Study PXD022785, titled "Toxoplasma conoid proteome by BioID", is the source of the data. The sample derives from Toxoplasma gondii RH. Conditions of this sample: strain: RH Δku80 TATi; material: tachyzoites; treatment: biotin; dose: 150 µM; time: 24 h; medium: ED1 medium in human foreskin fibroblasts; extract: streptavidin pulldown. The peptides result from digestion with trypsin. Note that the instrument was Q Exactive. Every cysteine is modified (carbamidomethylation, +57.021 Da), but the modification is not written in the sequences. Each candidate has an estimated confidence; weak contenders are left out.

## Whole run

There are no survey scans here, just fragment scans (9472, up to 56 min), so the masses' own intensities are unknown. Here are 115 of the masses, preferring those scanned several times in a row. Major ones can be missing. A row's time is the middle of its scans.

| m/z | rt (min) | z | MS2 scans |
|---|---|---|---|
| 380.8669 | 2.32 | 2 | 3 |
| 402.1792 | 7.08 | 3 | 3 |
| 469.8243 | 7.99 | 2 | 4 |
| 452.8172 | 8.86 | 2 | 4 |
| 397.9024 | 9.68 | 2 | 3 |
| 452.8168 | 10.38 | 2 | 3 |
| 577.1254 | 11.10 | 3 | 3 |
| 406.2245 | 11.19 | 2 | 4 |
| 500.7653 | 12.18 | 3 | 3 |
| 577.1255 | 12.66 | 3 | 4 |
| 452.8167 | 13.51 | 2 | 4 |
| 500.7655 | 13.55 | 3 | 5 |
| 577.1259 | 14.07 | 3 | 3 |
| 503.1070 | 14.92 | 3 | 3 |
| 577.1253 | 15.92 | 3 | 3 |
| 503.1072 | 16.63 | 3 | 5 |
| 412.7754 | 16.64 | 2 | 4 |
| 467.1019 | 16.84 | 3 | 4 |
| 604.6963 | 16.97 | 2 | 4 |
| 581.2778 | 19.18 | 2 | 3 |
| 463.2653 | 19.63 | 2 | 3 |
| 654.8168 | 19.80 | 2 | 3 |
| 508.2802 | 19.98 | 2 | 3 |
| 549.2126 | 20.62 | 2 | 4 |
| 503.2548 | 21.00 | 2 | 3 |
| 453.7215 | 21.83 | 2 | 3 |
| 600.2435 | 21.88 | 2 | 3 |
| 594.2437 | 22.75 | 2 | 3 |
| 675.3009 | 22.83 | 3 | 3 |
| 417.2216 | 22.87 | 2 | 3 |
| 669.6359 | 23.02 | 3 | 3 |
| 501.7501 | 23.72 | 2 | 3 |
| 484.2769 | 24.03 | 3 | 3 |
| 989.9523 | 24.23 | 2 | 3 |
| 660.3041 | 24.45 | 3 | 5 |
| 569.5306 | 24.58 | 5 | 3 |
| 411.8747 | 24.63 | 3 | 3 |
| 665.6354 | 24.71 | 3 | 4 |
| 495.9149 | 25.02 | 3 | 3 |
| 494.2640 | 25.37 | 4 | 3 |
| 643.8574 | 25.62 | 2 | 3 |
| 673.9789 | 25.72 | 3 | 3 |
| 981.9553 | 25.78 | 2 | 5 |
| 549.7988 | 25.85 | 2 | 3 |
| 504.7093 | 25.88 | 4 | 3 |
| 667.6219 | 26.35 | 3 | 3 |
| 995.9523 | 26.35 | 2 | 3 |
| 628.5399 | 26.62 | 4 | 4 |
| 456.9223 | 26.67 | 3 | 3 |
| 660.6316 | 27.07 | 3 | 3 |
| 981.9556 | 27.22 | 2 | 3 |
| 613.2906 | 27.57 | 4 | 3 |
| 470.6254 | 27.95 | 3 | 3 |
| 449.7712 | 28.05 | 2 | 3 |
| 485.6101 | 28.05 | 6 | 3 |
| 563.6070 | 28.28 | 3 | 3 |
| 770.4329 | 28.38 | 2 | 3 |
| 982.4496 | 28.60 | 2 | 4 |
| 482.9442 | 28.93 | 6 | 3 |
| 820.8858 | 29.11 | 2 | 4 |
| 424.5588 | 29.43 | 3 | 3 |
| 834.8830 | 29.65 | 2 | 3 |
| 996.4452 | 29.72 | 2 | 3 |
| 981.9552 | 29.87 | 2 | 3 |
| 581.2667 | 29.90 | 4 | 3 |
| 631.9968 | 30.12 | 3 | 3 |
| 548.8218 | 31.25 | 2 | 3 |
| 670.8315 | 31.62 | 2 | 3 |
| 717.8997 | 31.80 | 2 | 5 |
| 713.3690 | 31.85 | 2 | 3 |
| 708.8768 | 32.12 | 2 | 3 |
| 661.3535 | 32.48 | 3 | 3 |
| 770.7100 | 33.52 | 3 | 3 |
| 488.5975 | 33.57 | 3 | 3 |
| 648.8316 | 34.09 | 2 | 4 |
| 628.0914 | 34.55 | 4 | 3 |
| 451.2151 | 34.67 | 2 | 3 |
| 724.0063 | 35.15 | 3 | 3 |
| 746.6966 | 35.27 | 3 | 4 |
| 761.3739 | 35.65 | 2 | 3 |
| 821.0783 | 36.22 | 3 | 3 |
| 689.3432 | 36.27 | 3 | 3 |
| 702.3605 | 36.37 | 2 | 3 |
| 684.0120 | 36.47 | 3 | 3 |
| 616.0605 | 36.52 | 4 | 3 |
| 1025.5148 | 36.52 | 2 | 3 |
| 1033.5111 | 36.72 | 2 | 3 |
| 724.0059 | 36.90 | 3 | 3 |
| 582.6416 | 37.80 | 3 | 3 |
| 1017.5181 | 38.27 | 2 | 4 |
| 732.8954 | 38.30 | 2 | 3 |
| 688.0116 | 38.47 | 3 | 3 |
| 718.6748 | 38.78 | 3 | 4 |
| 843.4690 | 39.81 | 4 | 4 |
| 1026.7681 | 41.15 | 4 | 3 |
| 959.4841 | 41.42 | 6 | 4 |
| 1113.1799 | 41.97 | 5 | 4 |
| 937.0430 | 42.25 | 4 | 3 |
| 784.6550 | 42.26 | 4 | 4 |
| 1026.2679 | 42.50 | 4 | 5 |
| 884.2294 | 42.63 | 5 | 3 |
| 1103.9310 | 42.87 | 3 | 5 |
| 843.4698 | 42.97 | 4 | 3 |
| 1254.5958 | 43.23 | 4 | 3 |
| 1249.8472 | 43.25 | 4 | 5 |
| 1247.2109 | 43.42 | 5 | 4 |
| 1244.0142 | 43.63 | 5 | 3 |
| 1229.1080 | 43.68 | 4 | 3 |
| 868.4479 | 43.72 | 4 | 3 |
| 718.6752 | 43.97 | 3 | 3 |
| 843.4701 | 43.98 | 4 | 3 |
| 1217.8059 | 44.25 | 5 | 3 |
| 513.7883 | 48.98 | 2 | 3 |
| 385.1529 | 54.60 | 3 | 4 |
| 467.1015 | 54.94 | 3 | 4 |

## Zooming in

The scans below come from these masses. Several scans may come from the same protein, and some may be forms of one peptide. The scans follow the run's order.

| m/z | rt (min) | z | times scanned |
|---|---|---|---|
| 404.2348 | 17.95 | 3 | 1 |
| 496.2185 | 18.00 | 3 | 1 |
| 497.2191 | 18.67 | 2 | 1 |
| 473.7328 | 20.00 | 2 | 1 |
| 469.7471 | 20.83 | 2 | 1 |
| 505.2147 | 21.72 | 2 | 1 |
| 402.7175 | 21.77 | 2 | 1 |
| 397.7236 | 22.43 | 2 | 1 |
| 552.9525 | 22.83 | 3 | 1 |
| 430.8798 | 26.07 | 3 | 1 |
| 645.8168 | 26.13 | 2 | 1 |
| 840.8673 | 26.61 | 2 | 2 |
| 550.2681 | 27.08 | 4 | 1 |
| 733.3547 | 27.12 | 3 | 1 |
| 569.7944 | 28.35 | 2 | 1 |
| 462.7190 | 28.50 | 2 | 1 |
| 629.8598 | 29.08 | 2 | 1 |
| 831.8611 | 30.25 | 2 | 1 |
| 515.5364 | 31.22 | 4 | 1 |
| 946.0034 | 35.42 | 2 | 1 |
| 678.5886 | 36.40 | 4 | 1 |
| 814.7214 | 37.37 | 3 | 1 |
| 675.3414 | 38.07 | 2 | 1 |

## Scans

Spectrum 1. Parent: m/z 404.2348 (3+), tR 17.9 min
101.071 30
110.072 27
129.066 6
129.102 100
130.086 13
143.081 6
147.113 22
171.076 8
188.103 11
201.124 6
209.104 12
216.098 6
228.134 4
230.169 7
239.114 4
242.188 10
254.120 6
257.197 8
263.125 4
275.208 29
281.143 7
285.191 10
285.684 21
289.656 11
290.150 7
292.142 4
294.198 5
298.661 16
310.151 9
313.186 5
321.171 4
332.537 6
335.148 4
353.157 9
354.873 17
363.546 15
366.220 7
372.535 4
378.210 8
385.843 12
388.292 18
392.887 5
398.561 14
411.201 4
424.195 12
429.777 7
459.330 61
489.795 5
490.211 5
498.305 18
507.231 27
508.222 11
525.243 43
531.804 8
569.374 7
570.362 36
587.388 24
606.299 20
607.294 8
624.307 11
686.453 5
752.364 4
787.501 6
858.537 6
Peaks accounted for:
y1 +K: 147.113
y2 +K: 275.208
y3 +I: 388.292
y4 +A: 459.330
y4^2+: 230.169
y5 +Q: 587.388
y5^2+: 294.198
y6 +V: 686.453
y7 +T: 787.501
y8 +A: 858.537
y8^2+: 429.777
y9^2+ +H: 498.305
y9^3+: 332.537
y10^3+ +T: 366.220
b2 +NT: 216.098
b3 +H: 353.157
b4 +A: 424.195
b5 +T: 525.243
b5^2+: 263.125
b6 +V: 624.307
b7 +Q: 752.364
y1-H2O: 129.102
y1-NH3: 130.086
y2-H2O: 257.197
y5-NH3: 570.362
y5-NH3^2+: 285.684
y9-NH3^2+: 489.795
b3-H2O: 335.148
b5-H2O: 507.231
b5-NH3: 508.222
b5-H2O^2+: 254.120
b6-H2O: 606.299
a2: 188.103
precursor-NH3^3+: 398.561
TV internal: 201.124
HA internal: 209.104
VQ internal: 228.134
TH internal: 239.114
IK internal: 242.188
THA-H2O internal: 292.142
THA internal: 310.151
QAI internal: 313.186
THAT internal: 411.201
Imm-Q: 101.071
Imm-H: 110.072
First choice: NTHATVQAIKK
Conf.: 99%

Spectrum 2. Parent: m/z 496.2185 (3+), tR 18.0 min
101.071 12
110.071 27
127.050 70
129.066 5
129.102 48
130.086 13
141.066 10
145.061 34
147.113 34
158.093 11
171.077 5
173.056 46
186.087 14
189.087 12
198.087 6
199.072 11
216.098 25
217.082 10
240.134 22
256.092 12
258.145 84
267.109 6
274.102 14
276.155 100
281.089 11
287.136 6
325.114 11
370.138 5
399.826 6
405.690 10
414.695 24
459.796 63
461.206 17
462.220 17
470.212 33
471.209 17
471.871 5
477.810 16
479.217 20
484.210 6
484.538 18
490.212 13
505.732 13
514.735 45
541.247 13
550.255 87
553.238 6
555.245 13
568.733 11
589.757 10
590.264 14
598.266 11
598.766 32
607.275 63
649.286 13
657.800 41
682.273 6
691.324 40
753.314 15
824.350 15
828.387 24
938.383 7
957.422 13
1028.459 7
Peaks accounted for:
y1 +K: 147.113
y2 +E: 276.155
y4 +AD: 462.220
y6 +TQ: 691.324
y7 +H: 828.387
y7^2+: 414.695
y8 +E: 957.422
y8^2+: 479.217
y9 +A: 1028.459
y9^2+: 514.735
y10^2+ +A: 550.255
y11^2+ +N: 607.275
y12^2+ +T: 657.800
b2 +GD: 173.056
b3 +T: 274.102
y1-H2O: 129.102
y1-NH3: 130.086
y2-H2O: 258.145
y7-H2O^2+: 405.690
y8-H2O^2+: 470.212
y9-H2O^2+: 505.732
y10-H2O^2+: 541.247
y11-H2O^2+: 598.266
y11-NH3^2+: 598.766
y12-NH3^2+: 649.286
b3-H2O: 256.092
b4-H2O: 370.138
a2: 145.061
precursor-H2O^3+: 490.212
NA-CO internal: 158.093
NA internal: 186.087
DT-CO internal: 189.087
TN-H2O internal: 198.087
DT-H2O internal: 199.072
TN internal: 216.098
DT internal: 217.082
EH internal: 267.109
TNA internal: 287.136
Imm-Q: 101.071
Imm-H: 110.071
First choice: GDTNAAEHTQADEK
Conf.: 99%

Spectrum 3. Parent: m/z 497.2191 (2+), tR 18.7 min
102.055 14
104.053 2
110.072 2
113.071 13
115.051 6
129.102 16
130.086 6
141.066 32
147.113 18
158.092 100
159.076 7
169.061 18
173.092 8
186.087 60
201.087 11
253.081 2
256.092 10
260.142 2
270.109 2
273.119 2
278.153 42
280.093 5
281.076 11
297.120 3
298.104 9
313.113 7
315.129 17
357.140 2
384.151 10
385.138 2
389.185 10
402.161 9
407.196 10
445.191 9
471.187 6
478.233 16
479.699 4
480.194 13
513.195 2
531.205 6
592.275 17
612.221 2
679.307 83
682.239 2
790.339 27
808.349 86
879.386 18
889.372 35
Peaks accounted for:
y1 +K: 147.113
y2 +M: 278.153
y3 +E: 407.196
y4 +A: 478.233
y5 +N: 592.275
y6 +S: 679.307
y7 +E: 808.349
y8 +A: 879.386
b2 +NA: 186.087
b3 +E: 315.129
b4 +S: 402.161
y1-H2O: 129.102
y1-NH3: 130.086
y2-H2O: 260.142
y3-H2O: 389.185
y7-H2O: 790.339
b2-NH3: 169.061
b3-H2O: 297.120
b3-NH3: 298.104
b4-H2O: 384.151
b4-NH3: 385.138
a2: 158.092
AE-CO internal: 173.092
AE internal: 201.087
SNA internal: 273.119
Imm-E: 102.055
Imm-M: 104.053
First choice: NAESNAEMK
Conf.: 99%

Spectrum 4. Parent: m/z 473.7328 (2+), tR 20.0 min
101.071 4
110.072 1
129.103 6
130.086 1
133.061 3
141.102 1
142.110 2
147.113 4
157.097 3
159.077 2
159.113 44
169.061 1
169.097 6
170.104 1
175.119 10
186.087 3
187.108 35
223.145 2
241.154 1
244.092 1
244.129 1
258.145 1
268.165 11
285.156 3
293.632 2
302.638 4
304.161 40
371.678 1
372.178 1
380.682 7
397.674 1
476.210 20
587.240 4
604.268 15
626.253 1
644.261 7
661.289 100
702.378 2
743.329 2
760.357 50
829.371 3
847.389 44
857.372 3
Peaks accounted for:
y1 +R: 175.119
y2 +E: 304.161
y4 +GD: 476.210
y5 +Q: 604.268
y5^2+: 302.638
y6 +G: 661.289
y7 +V: 760.357
y7^2+: 380.682
y8 +S: 847.389
b2 +VS: 187.108
y5-NH3: 587.240
y5-H2O^2+: 293.632
y6-NH3: 644.261
y7-NH3: 743.329
y7-H2O^2+: 371.678
y8-H2O: 829.371
b2-H2O: 169.097
b3-H2O: 268.165
a2: 159.113
VG-CO internal: 129.103
VG internal: 157.097
GQ internal: 186.087
SVG internal: 244.129
VGQ internal: 285.156
Imm-Q: 101.071
First choice: VSVGQGDER
Conf.: 99%

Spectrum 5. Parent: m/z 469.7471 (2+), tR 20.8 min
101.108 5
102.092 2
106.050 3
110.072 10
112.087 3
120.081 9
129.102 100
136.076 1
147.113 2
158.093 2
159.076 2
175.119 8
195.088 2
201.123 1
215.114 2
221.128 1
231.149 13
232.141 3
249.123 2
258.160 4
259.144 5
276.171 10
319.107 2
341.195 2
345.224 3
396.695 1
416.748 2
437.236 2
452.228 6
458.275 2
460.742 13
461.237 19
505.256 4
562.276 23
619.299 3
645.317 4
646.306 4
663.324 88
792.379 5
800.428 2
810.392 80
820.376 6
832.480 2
Peaks accounted for:
y1 +R: 175.119
y2 +G: 232.141
y3 +I: 345.224
y4 +C: 505.256
y5 +G: 562.276
y6 +T: 663.324
y7 +F: 810.392
b2 +KF: 276.171
y1-NH3: 158.093
y2-NH3: 215.114
y6-H2O: 645.317
y7-H2O: 792.379
y7-H2O^2+: 396.695
b2-H2O: 258.160
b2-NH3: 259.144
a1: 101.108
precursor-H2O^2+: 460.742
precursor-NH3^2+: 461.237
TG internal: 159.076
FT-CO internal: 221.128
FT internal: 249.123
TGC internal: 319.107
Imm-R-NH3: 112.087
Imm-F: 120.081
First choice: KFTGCIGR
Conf.: 99%

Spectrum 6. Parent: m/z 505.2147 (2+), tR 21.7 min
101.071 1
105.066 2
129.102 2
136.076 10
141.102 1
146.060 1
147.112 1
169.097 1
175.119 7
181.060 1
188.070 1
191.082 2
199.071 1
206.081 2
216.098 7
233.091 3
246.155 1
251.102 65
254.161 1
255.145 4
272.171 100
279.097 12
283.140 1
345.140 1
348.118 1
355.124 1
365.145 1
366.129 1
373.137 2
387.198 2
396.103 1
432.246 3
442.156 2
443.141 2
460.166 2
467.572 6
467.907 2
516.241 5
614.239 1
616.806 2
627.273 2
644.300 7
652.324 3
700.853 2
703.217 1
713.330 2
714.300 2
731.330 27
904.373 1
Peaks accounted for:
y1 +R: 175.119
y2 +P: 272.171
y3 +D: 387.198
y4 +E: 516.241
y5 +Q: 644.300
y6 +S: 731.330
b2 +DY: 279.097
b3 +S: 366.129
y2-H2O: 254.161
y2-NH3: 255.145
y5-NH3: 627.273
y6-NH3: 714.300
b3-H2O: 348.118
a2: 251.102
SQ internal: 216.098
SQE internal: 345.140
QED-H2O internal: 355.124
QED internal: 373.137
SQED internal: 460.166
Imm-Q: 101.071
Imm-Y: 136.076
First choice: DYSQEDPR
Conf.: 99%

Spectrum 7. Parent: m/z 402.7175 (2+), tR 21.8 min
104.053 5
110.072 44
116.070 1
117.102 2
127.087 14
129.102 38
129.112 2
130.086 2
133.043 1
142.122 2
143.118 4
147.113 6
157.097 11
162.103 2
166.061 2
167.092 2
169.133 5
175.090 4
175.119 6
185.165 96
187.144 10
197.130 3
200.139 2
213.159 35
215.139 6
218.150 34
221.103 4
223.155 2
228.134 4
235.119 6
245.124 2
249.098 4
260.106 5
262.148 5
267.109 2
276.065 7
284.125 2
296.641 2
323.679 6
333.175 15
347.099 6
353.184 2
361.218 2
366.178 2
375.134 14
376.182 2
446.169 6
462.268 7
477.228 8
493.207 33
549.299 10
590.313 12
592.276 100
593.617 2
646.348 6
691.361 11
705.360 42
Peaks accounted for:
y1 +K: 147.113
y2 +A: 218.150
y3 +D: 333.175
y4 +C: 493.207
y5 +V: 592.276
y5^2+: 296.641
y6 +L: 705.360
y6^2+: 353.184
b2 +VL: 213.159
y1-H2O: 129.102
y1-NH3: 130.086
y2-H2O: 200.139
a2: 185.165
VC internal: 260.106
CD internal: 276.065
CDA internal: 347.099
VCD internal: 375.134
VCDA internal: 446.169
Imm-C(cam): 133.043
First choice: VLVCDAK
Conf.: 99%

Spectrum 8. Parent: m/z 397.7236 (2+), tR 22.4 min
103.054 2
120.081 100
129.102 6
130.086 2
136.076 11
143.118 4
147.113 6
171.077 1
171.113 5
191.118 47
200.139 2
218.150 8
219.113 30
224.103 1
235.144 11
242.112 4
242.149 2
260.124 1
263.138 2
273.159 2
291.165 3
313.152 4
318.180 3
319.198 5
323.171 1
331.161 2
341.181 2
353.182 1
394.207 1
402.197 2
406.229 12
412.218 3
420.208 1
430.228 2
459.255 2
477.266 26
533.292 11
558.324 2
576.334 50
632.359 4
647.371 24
Peaks accounted for:
y1 +K: 147.113
y2 +A: 218.150
y3 +T: 319.198
y4 +S: 406.229
y5 +A: 477.266
y6 +V: 576.334
y7 +A: 647.371
b2 +FA: 219.113
b3 +V: 318.180
y1-H2O: 129.102
y1-NH3: 130.086
y2-H2O: 200.139
y5-H2O: 459.255
y6-H2O: 558.324
a2: 191.118
AV-CO internal: 143.118
AV internal: 171.113
AST-H2O internal: 242.112
AVA internal: 242.149
AST internal: 260.124
ASTA internal: 331.161
Imm-F: 120.081
First choice: FAVASTAK
Conf.: 99%

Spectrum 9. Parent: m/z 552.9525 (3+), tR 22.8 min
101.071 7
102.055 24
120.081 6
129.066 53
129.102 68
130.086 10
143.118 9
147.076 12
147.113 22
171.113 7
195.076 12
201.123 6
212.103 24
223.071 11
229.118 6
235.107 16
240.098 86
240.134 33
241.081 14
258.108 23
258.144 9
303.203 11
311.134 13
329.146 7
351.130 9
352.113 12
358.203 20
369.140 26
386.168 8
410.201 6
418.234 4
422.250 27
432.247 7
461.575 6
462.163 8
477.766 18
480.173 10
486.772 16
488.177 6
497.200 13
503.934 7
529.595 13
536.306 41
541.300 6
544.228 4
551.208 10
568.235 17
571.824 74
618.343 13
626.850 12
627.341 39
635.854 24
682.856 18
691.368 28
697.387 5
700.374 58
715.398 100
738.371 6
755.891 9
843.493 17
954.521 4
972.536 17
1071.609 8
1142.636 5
Peaks accounted for:
y1 +K: 147.113
y3 +GV: 303.203
y4 +E: 432.247
y6 +SV: 618.343
y7 +P: 715.398
y7^2+: 358.203
y8 +K: 843.493
y8^2+: 422.250
y9 +E: 972.536
y9^2+: 486.772
y10 +V: 1071.609
y10^2+: 536.306
y11 +A: 1142.636
y11^2+: 571.824
y12^2+ +Q: 635.854
y13^2+ +E: 700.374
b2 +EQ: 258.108
y1-H2O: 129.102
y1-NH3: 130.086
y7-H2O: 697.387
y9-H2O: 954.521
y9-H2O^2+: 477.766
y12-H2O^2+: 626.850
y12-NH3^2+: 627.341
y13-H2O^2+: 691.368
y14-NH3^2+: 755.891
b2-H2O: 240.098
b2-NH3: 241.081
b3-H2O: 369.140
b4-H2O: 497.200
b5-H2O: 568.235
a1: 102.055
AV-CO internal: 143.118
AV internal: 171.113
VE-CO internal: 201.123
VE internal: 229.118
EK-H2O internal: 240.134
EK internal: 258.144
EQA-H2O internal: 311.134
EQA internal: 329.146
QEQ internal: 386.168
Imm-Q: 101.071
First choice: EQEQAVEKPSVEGVK
Conf.: 99%

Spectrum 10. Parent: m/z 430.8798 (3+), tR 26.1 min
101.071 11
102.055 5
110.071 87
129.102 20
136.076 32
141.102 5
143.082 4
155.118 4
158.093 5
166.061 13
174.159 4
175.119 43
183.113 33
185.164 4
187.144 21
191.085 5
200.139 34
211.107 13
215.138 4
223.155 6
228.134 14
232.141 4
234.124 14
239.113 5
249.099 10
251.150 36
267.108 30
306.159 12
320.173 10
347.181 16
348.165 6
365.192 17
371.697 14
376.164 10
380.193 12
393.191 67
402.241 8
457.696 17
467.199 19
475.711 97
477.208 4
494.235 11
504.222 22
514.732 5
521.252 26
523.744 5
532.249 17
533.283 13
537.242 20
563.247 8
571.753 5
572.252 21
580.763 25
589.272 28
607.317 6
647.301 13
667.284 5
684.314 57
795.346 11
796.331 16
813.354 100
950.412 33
Peaks accounted for:
y1 +R: 175.119
y2 +M: 306.159
y3 +S: 393.191
y4 +Q: 521.252
y5 +Y: 684.314
y6 +E: 813.354
y7 +H: 950.412
y7^2+: 475.711
y8^2+ +L: 532.249
y9^2+ +N: 589.272
b2 +LN: 228.134
b5 +LHE: 607.317
y1-NH3: 158.093
y3-NH3: 376.164
y4-NH3: 504.222
y5-NH3: 667.284
y6-H2O: 795.346
y6-NH3: 796.331
y7-NH3^2+: 467.199
y8-NH3^2+: 523.744
y9-NH3^2+: 580.763
b2-NH3: 211.107
a2: 200.139
LH-CO internal: 223.155
HE-CO internal: 239.113
HE-H2O internal: 249.099
LH internal: 251.150
HE internal: 267.108
NLH internal: 365.192
LHE internal: 380.193
NLHE internal: 494.235
Imm-Q: 101.071
Imm-E: 102.055
Imm-H: 110.071
Imm-Y: 136.076
First choice: LNLHEYQSMR
Conf.: 99%

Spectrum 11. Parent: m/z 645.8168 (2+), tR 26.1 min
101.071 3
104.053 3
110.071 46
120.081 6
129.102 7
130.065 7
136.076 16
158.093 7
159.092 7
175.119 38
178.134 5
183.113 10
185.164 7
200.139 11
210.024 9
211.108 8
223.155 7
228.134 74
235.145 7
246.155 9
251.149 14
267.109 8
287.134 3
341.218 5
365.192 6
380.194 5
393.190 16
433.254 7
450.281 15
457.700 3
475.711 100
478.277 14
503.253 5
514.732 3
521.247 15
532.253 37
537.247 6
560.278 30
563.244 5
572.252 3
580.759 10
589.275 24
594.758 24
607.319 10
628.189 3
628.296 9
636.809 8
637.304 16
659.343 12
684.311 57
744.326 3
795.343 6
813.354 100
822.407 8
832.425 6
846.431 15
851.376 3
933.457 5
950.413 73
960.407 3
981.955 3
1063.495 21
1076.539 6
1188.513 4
The same neutral mass as scan 10, at another charge and at about the same time. Shared peaks include that scan's y3, y4, y5, y6, y7, y7^2+, y8^2+ and y9^2+.
Peaks accounted for:
y1 +R: 175.119
y3 +SM: 393.190
y4 +Q: 521.247
y5 +Y: 684.311
y6 +E: 813.354
y7 +H: 950.413
y7^2+: 475.711
y8 +L: 1063.495
y8^2+: 532.253
y9^2+ +N: 589.275
b2 +LN: 228.134
b3 +L: 341.218
b4 +H: 478.277
b5 +E: 607.319
y1-NH3: 158.093
y6-H2O: 795.343
y9-NH3^2+: 580.759
b2-NH3: 211.108
a2: 200.139
a4: 450.281
precursor-H2O^2+: 636.809
precursor-NH3^2+: 637.304
LH-CO internal: 223.155
LH internal: 251.149
HE internal: 267.109
NLH internal: 365.192
LHE internal: 380.194
Imm-Q: 101.071
Imm-M: 104.053
Imm-H: 110.071
Imm-Y: 136.076
First choice: LNLHEYQSMR
Conf.: 99%

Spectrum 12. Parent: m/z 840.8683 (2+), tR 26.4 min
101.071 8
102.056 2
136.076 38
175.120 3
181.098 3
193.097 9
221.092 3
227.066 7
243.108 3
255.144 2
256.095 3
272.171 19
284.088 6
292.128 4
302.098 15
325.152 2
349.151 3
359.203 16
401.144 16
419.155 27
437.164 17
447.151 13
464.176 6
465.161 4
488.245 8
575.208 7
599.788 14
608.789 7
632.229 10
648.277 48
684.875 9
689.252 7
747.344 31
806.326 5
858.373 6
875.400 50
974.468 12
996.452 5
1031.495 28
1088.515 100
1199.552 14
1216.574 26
Peaks accounted for:
y1 +R: 175.120
y2 +P: 272.171
y3 +S: 359.203
y4 +E: 488.245
y5 +C: 648.277
y6 +V: 747.344
y7 +Q: 875.400
y8 +V: 974.468
y9 +G: 1031.495
y10 +G: 1088.515
y11 +Q: 1216.574
y11^2+: 608.789
b3 +EN(+0.98)G: 302.098
b4 +Y: 465.161
b8: 806.326
y2-NH3: 255.144
y7-NH3: 858.373
y11-NH3: 1199.552
y11-H2O^2+: 599.788
b2-H2O: 227.066
b3-H2O: 284.088
b4-H2O: 447.151
b5-H2O: 575.208
b6-H2O: 632.229
b7-H2O: 689.252
a1: 102.056
a4: 437.164
GY-CO internal: 193.097
GY internal: 221.092
QGG internal: 243.108
YQ internal: 292.128
GYQ internal: 349.151
N(+0.98)GYQ internal: 464.176
Imm-Q: 101.071
Imm-Y: 136.076
First choice: EN(+0.98)GYQGGVQVCESPR
Conf.: 98%

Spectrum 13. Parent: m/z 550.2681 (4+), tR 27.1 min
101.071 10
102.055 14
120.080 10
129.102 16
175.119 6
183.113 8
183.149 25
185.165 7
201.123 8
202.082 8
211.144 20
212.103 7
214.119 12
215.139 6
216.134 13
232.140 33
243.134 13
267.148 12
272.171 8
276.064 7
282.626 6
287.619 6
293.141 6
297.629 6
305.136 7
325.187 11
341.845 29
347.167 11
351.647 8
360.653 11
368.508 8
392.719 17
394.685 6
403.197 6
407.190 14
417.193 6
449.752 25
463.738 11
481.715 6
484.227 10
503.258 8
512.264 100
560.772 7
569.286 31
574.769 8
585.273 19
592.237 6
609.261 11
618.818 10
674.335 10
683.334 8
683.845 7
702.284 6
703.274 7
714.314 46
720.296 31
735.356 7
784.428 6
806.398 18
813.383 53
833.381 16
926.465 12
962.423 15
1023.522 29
Peaks accounted for:
y1 +R: 175.119
y2 +G: 232.140
y3 +D: 347.167
y4 +H: 484.227
y5 +T: 585.273
y5^2+: 293.141
y6 +E: 714.314
y7 +V: 813.383
y7^2+: 407.190
y8 +L: 926.465
y8^2+: 463.738
y9 +P: 1023.522
y9^2+: 512.264
y9^3+: 341.845
y10^2+ +N: 569.286
y11^2+ +V: 618.818
y12^2+ +E: 683.334
b2 +SK: 216.134
b5 +DCT: 592.237
b6 +Q: 720.296
b6^2+: 360.653
b7 +I: 833.381
b7^2+: 417.193
b8 +E: 962.423
b8^2+: 481.715
y9-H2O^2+: 503.258
y10-NH3^2+: 560.772
y12-H2O^2+: 674.335
b5-H2O^2+: 287.619
b6-H2O: 702.284
b6-NH3: 703.274
b6-H2O^2+: 351.647
PL-CO internal: 183.149
PL internal: 211.144
NP internal: 212.103
VN internal: 214.119
IE-CO internal: 215.139
IE internal: 243.134
DC internal: 276.064
NPL internal: 325.187
Imm-Q: 101.071
Imm-E: 102.055
First choice: SKDCTQIEVNPLVETHDGR
Conf.: 99%

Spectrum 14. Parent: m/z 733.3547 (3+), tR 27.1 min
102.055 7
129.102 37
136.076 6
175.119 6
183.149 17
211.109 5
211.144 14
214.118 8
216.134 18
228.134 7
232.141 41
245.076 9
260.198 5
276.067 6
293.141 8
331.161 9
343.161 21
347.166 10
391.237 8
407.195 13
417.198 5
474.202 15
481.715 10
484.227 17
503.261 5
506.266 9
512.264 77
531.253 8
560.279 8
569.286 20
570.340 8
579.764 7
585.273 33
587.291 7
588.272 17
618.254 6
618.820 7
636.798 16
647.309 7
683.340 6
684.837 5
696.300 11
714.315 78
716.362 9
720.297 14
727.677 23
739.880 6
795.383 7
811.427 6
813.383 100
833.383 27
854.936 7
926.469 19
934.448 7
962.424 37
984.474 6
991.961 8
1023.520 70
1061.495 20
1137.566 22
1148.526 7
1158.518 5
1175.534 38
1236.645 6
The same neutral mass as scan 13, at another charge and at about the same time. The peaks in common include scan 13's y7, y7^2+, y8, y9, y9^2+, y10^2+, y11^2+ and y12^2+.
Peaks accounted for:
y1 +R: 175.119
y2 +G: 232.141
y3 +D: 347.166
y4 +H: 484.227
y5 +T: 585.273
y5^2+: 293.141
y6 +E: 714.315
y7 +V: 813.383
y7^2+: 407.195
y8 +L: 926.469
y9 +P: 1023.520
y9^2+: 512.264
y10 +N: 1137.566
y10^2+: 569.286
y11^2+ +V: 618.820
y12^2+ +E: 683.340
y13^2+ +I: 739.880
y16^2+ +CTQ: 934.448
y17^2+ +D: 991.961
b2 +SK: 216.134
b3 +D: 331.161
b6 +CTQ: 720.297
b7 +I: 833.383
b7^2+: 417.198
b8 +E: 962.424
b8^2+: 481.715
b9 +V: 1061.495
b9^2+: 531.253
b10 +N: 1175.534
b10^2+: 588.272
b11^2+ +P: 636.798
y6-H2O: 696.300
y9-H2O^2+: 503.261
y10-H2O^2+: 560.279
b10-NH3: 1158.518
precursor-NH3^3+: 727.677
PL-CO internal: 183.149
PL internal: 211.144
VN internal: 214.118
DC internal: 276.067
EVN internal: 343.161
Imm-E: 102.055
First choice: SKDCTQIEVNPLVETHDGR
Conf.: 99%

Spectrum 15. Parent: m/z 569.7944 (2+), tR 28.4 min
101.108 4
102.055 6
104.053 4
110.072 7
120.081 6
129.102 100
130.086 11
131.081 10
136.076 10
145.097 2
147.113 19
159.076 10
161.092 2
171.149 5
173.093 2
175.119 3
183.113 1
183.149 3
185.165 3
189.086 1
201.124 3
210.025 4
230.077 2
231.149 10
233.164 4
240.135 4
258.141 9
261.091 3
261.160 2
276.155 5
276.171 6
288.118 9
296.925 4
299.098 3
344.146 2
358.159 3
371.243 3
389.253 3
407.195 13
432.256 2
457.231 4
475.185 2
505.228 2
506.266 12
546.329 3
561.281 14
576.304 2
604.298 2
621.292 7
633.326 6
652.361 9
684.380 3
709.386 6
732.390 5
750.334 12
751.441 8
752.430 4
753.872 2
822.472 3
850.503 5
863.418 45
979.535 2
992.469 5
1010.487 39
Peaks accounted for:
y1 +K: 147.113
y2 +E: 276.155
y3 +M: 407.195
y4 +V: 506.266
y5 +D: 621.292
y6 +E: 750.334
y8 +FL: 1010.487
b2 +KF: 276.171
b3 +L: 389.253
b5 +ED: 633.326
b6 +V: 732.390
b7 +M: 863.418
b8 +E: 992.469
y1-H2O: 129.102
y1-NH3: 130.086
y2-H2O: 258.141
b3-H2O: 371.243
a1: 101.108
precursor-NH3^2+: 561.281
FL-CO internal: 233.164
ME internal: 261.091
FL internal: 261.160
EDV internal: 344.146
LED internal: 358.159
LEDV internal: 457.231
EDVM internal: 475.185
FLED internal: 505.228
Imm-E: 102.055
Imm-M: 104.053
Imm-F: 120.081
First choice: KFLEDVMEK
Conf.: 99%

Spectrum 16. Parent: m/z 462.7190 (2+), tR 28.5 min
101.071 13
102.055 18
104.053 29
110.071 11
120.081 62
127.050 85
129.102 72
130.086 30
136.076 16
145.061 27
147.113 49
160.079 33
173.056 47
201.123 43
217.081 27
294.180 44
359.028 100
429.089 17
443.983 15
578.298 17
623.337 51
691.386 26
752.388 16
Peaks accounted for:
y1 +K: 147.113
y2 +F: 294.180
y5 +SEL: 623.337
y6 +E: 752.388
b2 +GD: 173.056
y1-H2O: 129.102
y1-NH3: 130.086
a2: 145.061
Imm-E: 102.055
Imm-F: 120.081
First choice: GDESELFK
Conf.: 99%

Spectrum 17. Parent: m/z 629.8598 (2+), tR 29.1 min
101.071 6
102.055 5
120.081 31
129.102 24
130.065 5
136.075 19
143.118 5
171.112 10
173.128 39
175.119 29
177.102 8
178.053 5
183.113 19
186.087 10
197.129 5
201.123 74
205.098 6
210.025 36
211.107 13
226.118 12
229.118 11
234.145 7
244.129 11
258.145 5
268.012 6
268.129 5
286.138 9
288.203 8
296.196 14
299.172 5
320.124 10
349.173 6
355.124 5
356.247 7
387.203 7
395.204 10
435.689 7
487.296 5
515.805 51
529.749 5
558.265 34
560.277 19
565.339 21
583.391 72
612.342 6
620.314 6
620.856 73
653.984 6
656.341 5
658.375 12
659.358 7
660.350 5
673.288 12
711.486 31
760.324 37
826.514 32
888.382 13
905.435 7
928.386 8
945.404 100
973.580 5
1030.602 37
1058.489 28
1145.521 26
Peaks accounted for:
y1 +R: 175.119
y2 +L: 288.203
y5 +PVV: 583.391
y6 +K: 711.486
y6^2+: 356.247
y7 +D: 826.514
y8 +F: 973.580
y8^2+: 487.296
y9 +G: 1030.602
y9^2+: 515.805
y10^2+ +V: 565.339
b2 +EV: 229.118
b3 +G: 286.138
b2-H2O: 211.107
b3-H2O: 268.129
a1: 102.055
a2: 201.123
a3: 258.145
precursor-H2O^2+: 620.856
GF-CO internal: 177.102
PV internal: 197.129
GF internal: 205.098
DK internal: 244.129
PVV internal: 296.196
GFD internal: 320.124
Imm-F: 120.081
First choice: EVGFDKPVVLR
Conf.: 99%
Likely co-fragmented peptide: ISIGQSDYGYR (2+), giving y3 395.204, y4 558.265, y5 673.288, y6 760.324, y7 888.382, y8 945.404, y9 1058.489, y10 1145.521

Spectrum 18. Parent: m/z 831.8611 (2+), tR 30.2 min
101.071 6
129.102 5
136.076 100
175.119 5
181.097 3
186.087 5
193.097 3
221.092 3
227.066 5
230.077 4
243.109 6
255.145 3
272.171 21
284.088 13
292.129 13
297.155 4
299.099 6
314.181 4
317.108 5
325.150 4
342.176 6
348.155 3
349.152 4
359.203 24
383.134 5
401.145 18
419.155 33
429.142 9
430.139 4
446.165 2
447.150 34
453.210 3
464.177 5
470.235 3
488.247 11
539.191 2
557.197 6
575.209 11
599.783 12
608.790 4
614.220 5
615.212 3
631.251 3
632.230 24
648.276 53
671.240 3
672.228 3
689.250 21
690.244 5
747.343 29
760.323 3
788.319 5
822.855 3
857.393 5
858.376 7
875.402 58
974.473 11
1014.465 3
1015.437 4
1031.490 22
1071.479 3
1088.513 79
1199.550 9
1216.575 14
Against scan 12, the neutral mass is about 18.01 Da lighter. Recurring here: scan 12's y5, y6, y7, y8, y9, y10, y11 and y11^2+. Shifted by that mass: that scan's b3 to 284.088, b4 to 447.150, b8 to 788.319.
Peaks accounted for:
y1 +R: 175.119
y2 +P: 272.171
y3 +S: 359.203
y4 +E: 488.247
y5 +C: 648.276
y6 +V: 747.343
y7 +Q: 875.402
y8 +V: 974.473
y9 +G: 1031.490
y10 +G: 1088.513
y11 +Q: 1216.575
y11^2+: 608.790
b2 +EN(-17.03): 227.066
b3 +G: 284.088
b4 +Y: 447.150
b5 +Q: 575.209
b6 +G: 632.230
b7 +G: 689.250
b8 +V: 788.319
b10 +QV: 1015.437
y2-NH3: 255.145
y3-NH3: 342.176
y4-H2O: 470.235
y5-NH3: 631.251
y7-H2O: 857.393
y7-NH3: 858.376
y9-NH3: 1014.465
y10-NH3: 1071.479
y11-NH3: 1199.550
y11-H2O^2+: 599.783
b4-H2O: 429.142
b5-H2O: 557.197
b6-H2O: 614.220
b7-H2O: 671.240
b7-NH3: 672.228
a4: 419.155
a8: 760.323
precursor-H2O^2+: 822.855
QG internal: 186.087
GY-CO internal: 193.097
GY internal: 221.092
QGG internal: 243.109
YQ internal: 292.129
GYQ internal: 349.152
N(-17.03)GYQ internal: 446.165
Imm-Q: 101.071
Imm-Y: 136.076
First choice: EN(-17.03)GYQGGVQVCESPR
Conf.: 75%
Alternative assignments: something unlisted (confidence 25%)

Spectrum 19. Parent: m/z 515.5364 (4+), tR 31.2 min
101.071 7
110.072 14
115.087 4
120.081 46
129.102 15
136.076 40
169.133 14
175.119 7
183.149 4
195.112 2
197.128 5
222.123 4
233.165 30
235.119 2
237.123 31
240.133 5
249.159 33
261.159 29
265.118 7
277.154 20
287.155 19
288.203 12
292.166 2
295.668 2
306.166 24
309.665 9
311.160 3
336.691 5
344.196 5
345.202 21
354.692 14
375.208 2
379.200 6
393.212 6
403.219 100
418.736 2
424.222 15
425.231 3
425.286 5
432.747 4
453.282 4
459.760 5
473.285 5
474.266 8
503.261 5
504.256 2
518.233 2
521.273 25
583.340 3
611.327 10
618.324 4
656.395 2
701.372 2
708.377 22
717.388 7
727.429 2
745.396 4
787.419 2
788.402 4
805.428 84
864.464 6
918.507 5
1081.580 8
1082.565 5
Peaks accounted for:
y1 +R: 175.119
y2 +L: 288.203
y4 +GE: 474.266
y5 +H: 611.327
y5^2+: 306.166
y6 +P: 708.377
y6^2+: 354.692
y7 +P: 805.428
y7^2+: 403.219
y8 +I: 918.507
y8^2+: 459.760
y9 +Y: 1081.580
b2 +TY: 265.118
b3 +K: 393.212
b4 +Q: 521.273
b5 +P: 618.324
b5^2+: 309.665
b6 +V: 717.388
b7 +F: 864.464
y7-H2O: 787.419
y7-NH3: 788.402
b4-H2O: 503.261
b7-NH3^2+: 424.222
a2: 237.123
PV-CO internal: 169.133
PP internal: 195.112
PV internal: 197.128
FI-CO internal: 233.165
PH internal: 235.119
IY-CO internal: 249.159
FI internal: 261.159
IY internal: 277.154
YK internal: 292.166
PVF internal: 344.196
KQPV internal: 453.282
PPHGE internal: 518.233
Imm-Q: 101.071
Imm-H: 110.072
Imm-F: 120.081
Imm-Y: 136.076
First choice: TYKQPVFIYIPPHGELR isolated at M+1
Conf.: 90%

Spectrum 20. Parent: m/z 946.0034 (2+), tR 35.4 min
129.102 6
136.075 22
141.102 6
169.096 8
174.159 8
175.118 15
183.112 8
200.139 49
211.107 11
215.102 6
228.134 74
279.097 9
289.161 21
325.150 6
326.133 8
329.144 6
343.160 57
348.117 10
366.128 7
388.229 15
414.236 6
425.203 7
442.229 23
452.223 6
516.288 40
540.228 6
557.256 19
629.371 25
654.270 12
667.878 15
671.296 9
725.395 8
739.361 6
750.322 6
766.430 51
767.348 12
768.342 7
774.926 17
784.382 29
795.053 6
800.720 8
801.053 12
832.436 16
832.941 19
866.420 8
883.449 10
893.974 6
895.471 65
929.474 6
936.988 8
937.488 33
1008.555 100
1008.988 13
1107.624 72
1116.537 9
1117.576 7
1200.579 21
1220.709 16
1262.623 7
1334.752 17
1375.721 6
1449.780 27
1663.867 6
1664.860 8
Peaks accounted for:
y1 +R: 175.118
y2 +N: 289.161
y3 +V: 388.229
y4 +Q: 516.288
y5 +I: 629.371
y6 +H: 766.430
y7 +E: 895.471
y8 +I: 1008.555
y9 +V: 1107.624
y10 +L: 1220.709
y11 +N: 1334.752
y11^2+: 667.878
y12 +D: 1449.780
y12^2+: 725.395
y13^2+ +V: 774.926
y14 +D: 1663.867
y14^2+: 832.436
b2 +NL: 228.134
b3 +D: 343.160
b4 +V: 442.229
b5 +D: 557.256
b6 +N: 671.296
b7 +L: 784.382
b8 +V: 883.449
b12: 1375.721
b2-NH3: 211.107
b3-H2O: 325.150
b3-NH3: 326.133
b4-NH3: 425.203
b5-NH3: 540.228
b6-NH3: 654.270
b7-NH3: 767.348
b8-NH3: 866.420
a2: 200.139
a4: 414.236
precursor-NH3^2+: 937.488
DV internal: 215.102
VDN internal: 329.144
y14^2+ isotope: 832.941
y14 isotope: 1664.860
First choice: NLDVDNLVIEHIQVNR
Conf.: 99%

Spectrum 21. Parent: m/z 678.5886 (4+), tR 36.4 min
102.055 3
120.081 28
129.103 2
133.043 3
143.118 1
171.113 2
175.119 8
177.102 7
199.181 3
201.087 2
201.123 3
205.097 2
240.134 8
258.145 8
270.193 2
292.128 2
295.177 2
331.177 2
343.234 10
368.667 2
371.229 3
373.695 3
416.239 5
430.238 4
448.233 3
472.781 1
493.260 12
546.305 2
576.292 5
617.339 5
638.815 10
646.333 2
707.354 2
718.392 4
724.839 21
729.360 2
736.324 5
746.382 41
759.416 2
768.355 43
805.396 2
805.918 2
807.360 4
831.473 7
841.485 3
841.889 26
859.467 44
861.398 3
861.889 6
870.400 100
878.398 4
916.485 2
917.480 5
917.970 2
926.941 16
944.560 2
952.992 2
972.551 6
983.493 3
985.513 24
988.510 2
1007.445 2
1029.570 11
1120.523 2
Peaks accounted for:
y1 +R: 175.119
y3 +CI: 448.233
y4 +Q: 576.292
y5 +C: 736.324
y5^2+: 368.667
y6 +A: 807.360
y7 +A: 878.398
y8 +E: 1007.445
y9 +L: 1120.523
y10^2+ +R: 638.815
y12^2+ +GD: 724.839
y13^2+ +S: 768.355
y14^2+ +F: 841.889
y15^2+ +G: 870.400
y16^2+ +L: 926.941
y17^2+ +L: 983.493
b2 +LR: 270.193
b4 +EF: 546.305
b5 +A: 617.339
b6 +E: 746.382
b6^2+: 373.695
b7 +L: 859.467
b7^2+: 430.238
b8 +L: 972.551
b9 +G: 1029.570
b16^2+: 917.480
b17^2+ +A: 952.992
b18^2+ +A: 988.510
y15-H2O^2+: 861.398
y15-NH3^2+: 861.889
b6-NH3: 729.360
a6: 718.392
a7: 831.473
a8: 944.560
LG-CO internal: 143.118
LG internal: 171.113
GF-CO internal: 177.102
AE internal: 201.087
GF internal: 205.097
GFS internal: 292.128
Imm-E: 102.055
Imm-F: 120.081
Imm-C(cam): 133.043
First choice: LREFAELLGFSGDRLEAACQCIR
Conf.: 99%

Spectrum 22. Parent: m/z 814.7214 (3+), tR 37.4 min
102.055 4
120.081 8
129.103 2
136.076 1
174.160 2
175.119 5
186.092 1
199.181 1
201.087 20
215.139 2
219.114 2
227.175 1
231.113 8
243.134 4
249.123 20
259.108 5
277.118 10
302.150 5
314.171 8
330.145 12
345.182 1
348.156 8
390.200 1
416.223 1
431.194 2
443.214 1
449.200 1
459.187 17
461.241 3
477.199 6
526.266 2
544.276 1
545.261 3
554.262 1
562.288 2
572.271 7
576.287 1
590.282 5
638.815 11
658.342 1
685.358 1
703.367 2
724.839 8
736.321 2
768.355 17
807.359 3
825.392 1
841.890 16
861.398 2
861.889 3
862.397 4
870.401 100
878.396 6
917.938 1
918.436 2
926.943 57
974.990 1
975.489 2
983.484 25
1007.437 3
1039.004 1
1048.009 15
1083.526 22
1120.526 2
Relative to scan 21, the neutral mass is about 269.18 Da lighter. The peaks in common include scan 21's y9, y10^2+, y12^2+, y13^2+, y14^2+, y15^2+, y16^2+ and y17^2+. Moved by the same mass: that scan's b4 to 277.118 (b2 here), b5 to 348.156 (b3 here), b6 to 477.199 (b4 here), b7 to 590.282 (b5 here), b8 to 703.367 (b6 here).
Peaks accounted for:
y1 +R: 175.119
y4 +QCI: 576.287
y5 +C: 736.321
y6 +A: 807.359
y7 +A: 878.396
y8 +E: 1007.437
y9 +L: 1120.526
y10^2+ +R: 638.815
y12^2+ +GD: 724.839
y13^2+ +S: 768.355
y14^2+ +F: 841.890
y15^2+ +G: 870.401
y16^2+ +L: 926.943
y17^2+ +L: 983.484
y18^2+ +E: 1048.009
y19^2+ +A: 1083.526
b2 +EF: 277.118
b3 +A: 348.156
b4 +E: 477.199
b5 +L: 590.282
b6 +L: 703.367
y15-H2O^2+: 861.398
y15-NH3^2+: 861.889
y16-H2O^2+: 917.938
y16-NH3^2+: 918.436
y18-H2O^2+: 1039.004
b2-H2O: 259.108
b3-H2O: 330.145
b4-H2O: 459.187
b5-H2O: 572.271
b6-H2O: 685.358
a1: 102.055
a2: 249.123
a4: 449.200
a5: 562.288
LL-CO internal: 199.181
AE internal: 201.087
EL-CO internal: 215.139
FA internal: 219.114
LL internal: 227.175
EL internal: 243.134
AEL internal: 314.171
FAEL internal: 461.241
Imm-F: 120.081
y15-NH3^2+ isotope: 862.397
First choice: EFAELLGFSGDRLEAACQCIR
Conf.: 99%

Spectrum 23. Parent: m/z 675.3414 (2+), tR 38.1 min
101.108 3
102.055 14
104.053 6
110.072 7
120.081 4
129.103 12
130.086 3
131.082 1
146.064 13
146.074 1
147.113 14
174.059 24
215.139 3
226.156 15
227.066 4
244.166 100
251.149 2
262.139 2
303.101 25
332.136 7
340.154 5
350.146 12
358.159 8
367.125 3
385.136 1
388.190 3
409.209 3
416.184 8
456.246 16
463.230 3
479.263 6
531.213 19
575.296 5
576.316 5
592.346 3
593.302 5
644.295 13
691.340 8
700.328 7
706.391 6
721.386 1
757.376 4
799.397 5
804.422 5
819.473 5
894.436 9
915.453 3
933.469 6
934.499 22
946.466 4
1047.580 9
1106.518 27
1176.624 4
Peaks accounted for:
y1 +K: 147.113
y2 +P: 244.166
y4 +PD: 456.246
y5 +H: 593.302
y6 +L: 706.391
y7 +L: 819.473
y8 +D: 934.499
y9 +I: 1047.580
y10 +E: 1176.624
b1 +(+42.01)-M: 174.059
b2 +E: 303.101
b3 +I: 416.184
b4 +D: 531.213
b5 +L: 644.295
b6 +L: 757.376
b7 +H: 894.436
b9 +PD: 1106.518
y1-H2O: 129.103
y1-NH3: 130.086
y2-H2O: 226.156
y5-H2O: 575.296
a1: 146.064
a3: 388.190
LH internal: 251.149
HPD internal: 350.146
EID internal: 358.159
LHPD internal: 463.230
DLLH internal: 479.263
Imm-K: 101.108
Imm-E: 102.055
Imm-M: 104.053
Imm-H: 110.072
First choice: (+42.01)-MEIDLLHPDPK
Conf.: 99%
Likely co-fragmented peptide: EDGTFVSGFFDK (2+), giving y2 262.139, y3 409.209, y6 700.328, y7 799.397, y8 946.466

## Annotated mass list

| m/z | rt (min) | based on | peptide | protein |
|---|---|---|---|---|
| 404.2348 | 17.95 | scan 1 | NTHATVQAIKK | 60S ribosomal protein L17, putative (B9Q363) |
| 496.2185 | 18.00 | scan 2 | GDTNAAEHTQADEK | Putative transmembrane protein (B9PMC6) |
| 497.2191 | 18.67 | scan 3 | NAESNAEMK | 60S ribosomal protein L17, putative (B9Q363) |
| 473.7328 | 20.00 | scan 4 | VSVGQGDER | Putative transmembrane protein (B9PMC6) |
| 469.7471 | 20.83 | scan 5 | KFTGCIGR | 60S ribosomal protein L17, putative (B9Q363) |
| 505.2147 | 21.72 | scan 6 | DYSQEDPR | Succinate--CoA ligase [ADP-forming] subunit beta, mitochondrial (A0A0F7V455) |
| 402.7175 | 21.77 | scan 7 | VLVCDAK | Succinate--CoA ligase [ADP-forming] subunit beta, mitochondrial (A0A0F7V455) |
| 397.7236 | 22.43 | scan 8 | FAVASTAK | Succinate--CoA ligase [ADP-forming] subunit beta, mitochondrial (A0A0F7V455) |
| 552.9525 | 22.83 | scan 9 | EQEQAVEKPSVEGVK | 60S ribosomal protein L17, putative (B9Q363) |
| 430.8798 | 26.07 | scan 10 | LNLHEYQSMR | Succinate--CoA ligase [ADP-forming] subunit beta, mitochondrial (A0A0F7V455) |
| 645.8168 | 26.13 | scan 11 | LNLHEYQSMR | Succinate--CoA ligase [ADP-forming] subunit beta, mitochondrial (A0A0F7V455) |
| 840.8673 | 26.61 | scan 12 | EN(+0.98)GYQGGVQVCESPR | Succinate--CoA ligase [ADP-forming] subunit beta, mitochondrial (A0A0F7V455) |
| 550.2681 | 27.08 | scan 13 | SKDCTQIEVNPLVETHDGR | Succinate--CoA ligase [ADP-forming] subunit beta, mitochondrial (A0A0F7V455) |
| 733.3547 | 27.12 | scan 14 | SKDCTQIEVNPLVETHDGR | Succinate--CoA ligase [ADP-forming] subunit beta, mitochondrial (A0A0F7V455) |
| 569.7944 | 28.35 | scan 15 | KFLEDVMEK | 60S ribosomal protein L17, putative (B9Q363) |
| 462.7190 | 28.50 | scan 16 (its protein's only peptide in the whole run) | GDESELFK | Longevity-assurance (LAG1) domain-containing protein (B9PSW9) (rests on one peptide) |
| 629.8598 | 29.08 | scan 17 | EVGFDKPVVLR | Succinate--CoA ligase [ADP-forming] subunit beta, mitochondrial (A0A0F7V455) |
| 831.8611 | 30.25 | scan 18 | EN(-17.03)GYQGGVQVCESPR (uncertain) | Succinate--CoA ligase [ADP-forming] subunit beta, mitochondrial (A0A0F7V455), if the peptide is right |
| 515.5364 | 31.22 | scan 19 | TYKQPVFIYIPPHGELR isolated at M+1 | Acetyl-CoA carboxylase ACC1 (A0A7J6KFZ0) |
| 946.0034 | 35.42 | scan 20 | NLDVDNLVIEHIQVNR | 60S ribosomal protein L17, putative (B9Q363) |
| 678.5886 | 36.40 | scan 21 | LREFAELLGFSGDRLEAACQCIR | Succinate--CoA ligase [ADP-forming] subunit beta, mitochondrial (A0A0F7V455) |
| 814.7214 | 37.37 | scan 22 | EFAELLGFSGDRLEAACQCIR | Succinate--CoA ligase [ADP-forming] subunit beta, mitochondrial (A0A0F7V455) |
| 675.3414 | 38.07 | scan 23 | (+42.01)-MEIDLLHPDPK | Ribosomal protein RPS27 (A0A125YVX8) |

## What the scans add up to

- Scans 1, 3, 5, 9, 15 and 20: 6 peptides of 60S ribosomal protein L17, putative (BN1205_105210, B9Q363). These scans cover residues 28-38, 52-60, 68-75, 103-127 and 158-172 of its 195 residues.
- Scans 2 and 4: 2 peptides of Putative transmembrane protein (BN1205_066140, B9PMC6). These scans cover residues 370-378 and 384-397 of its 691 residues.
- Scans 6, 7, 8, 10, 11, 12, 13, 14, 17, 21 and 22: 9 peptides of Succinate--CoA ligase [ADP-forming] subunit beta, mitochondrial (BN1205_093800, A0A0F7V455). These scans cover residues 72-81, 93-100, 141-155, 248-270, 278-303, 322-329 and 426-436 of its 498 residues. Scan 18 may belong here too.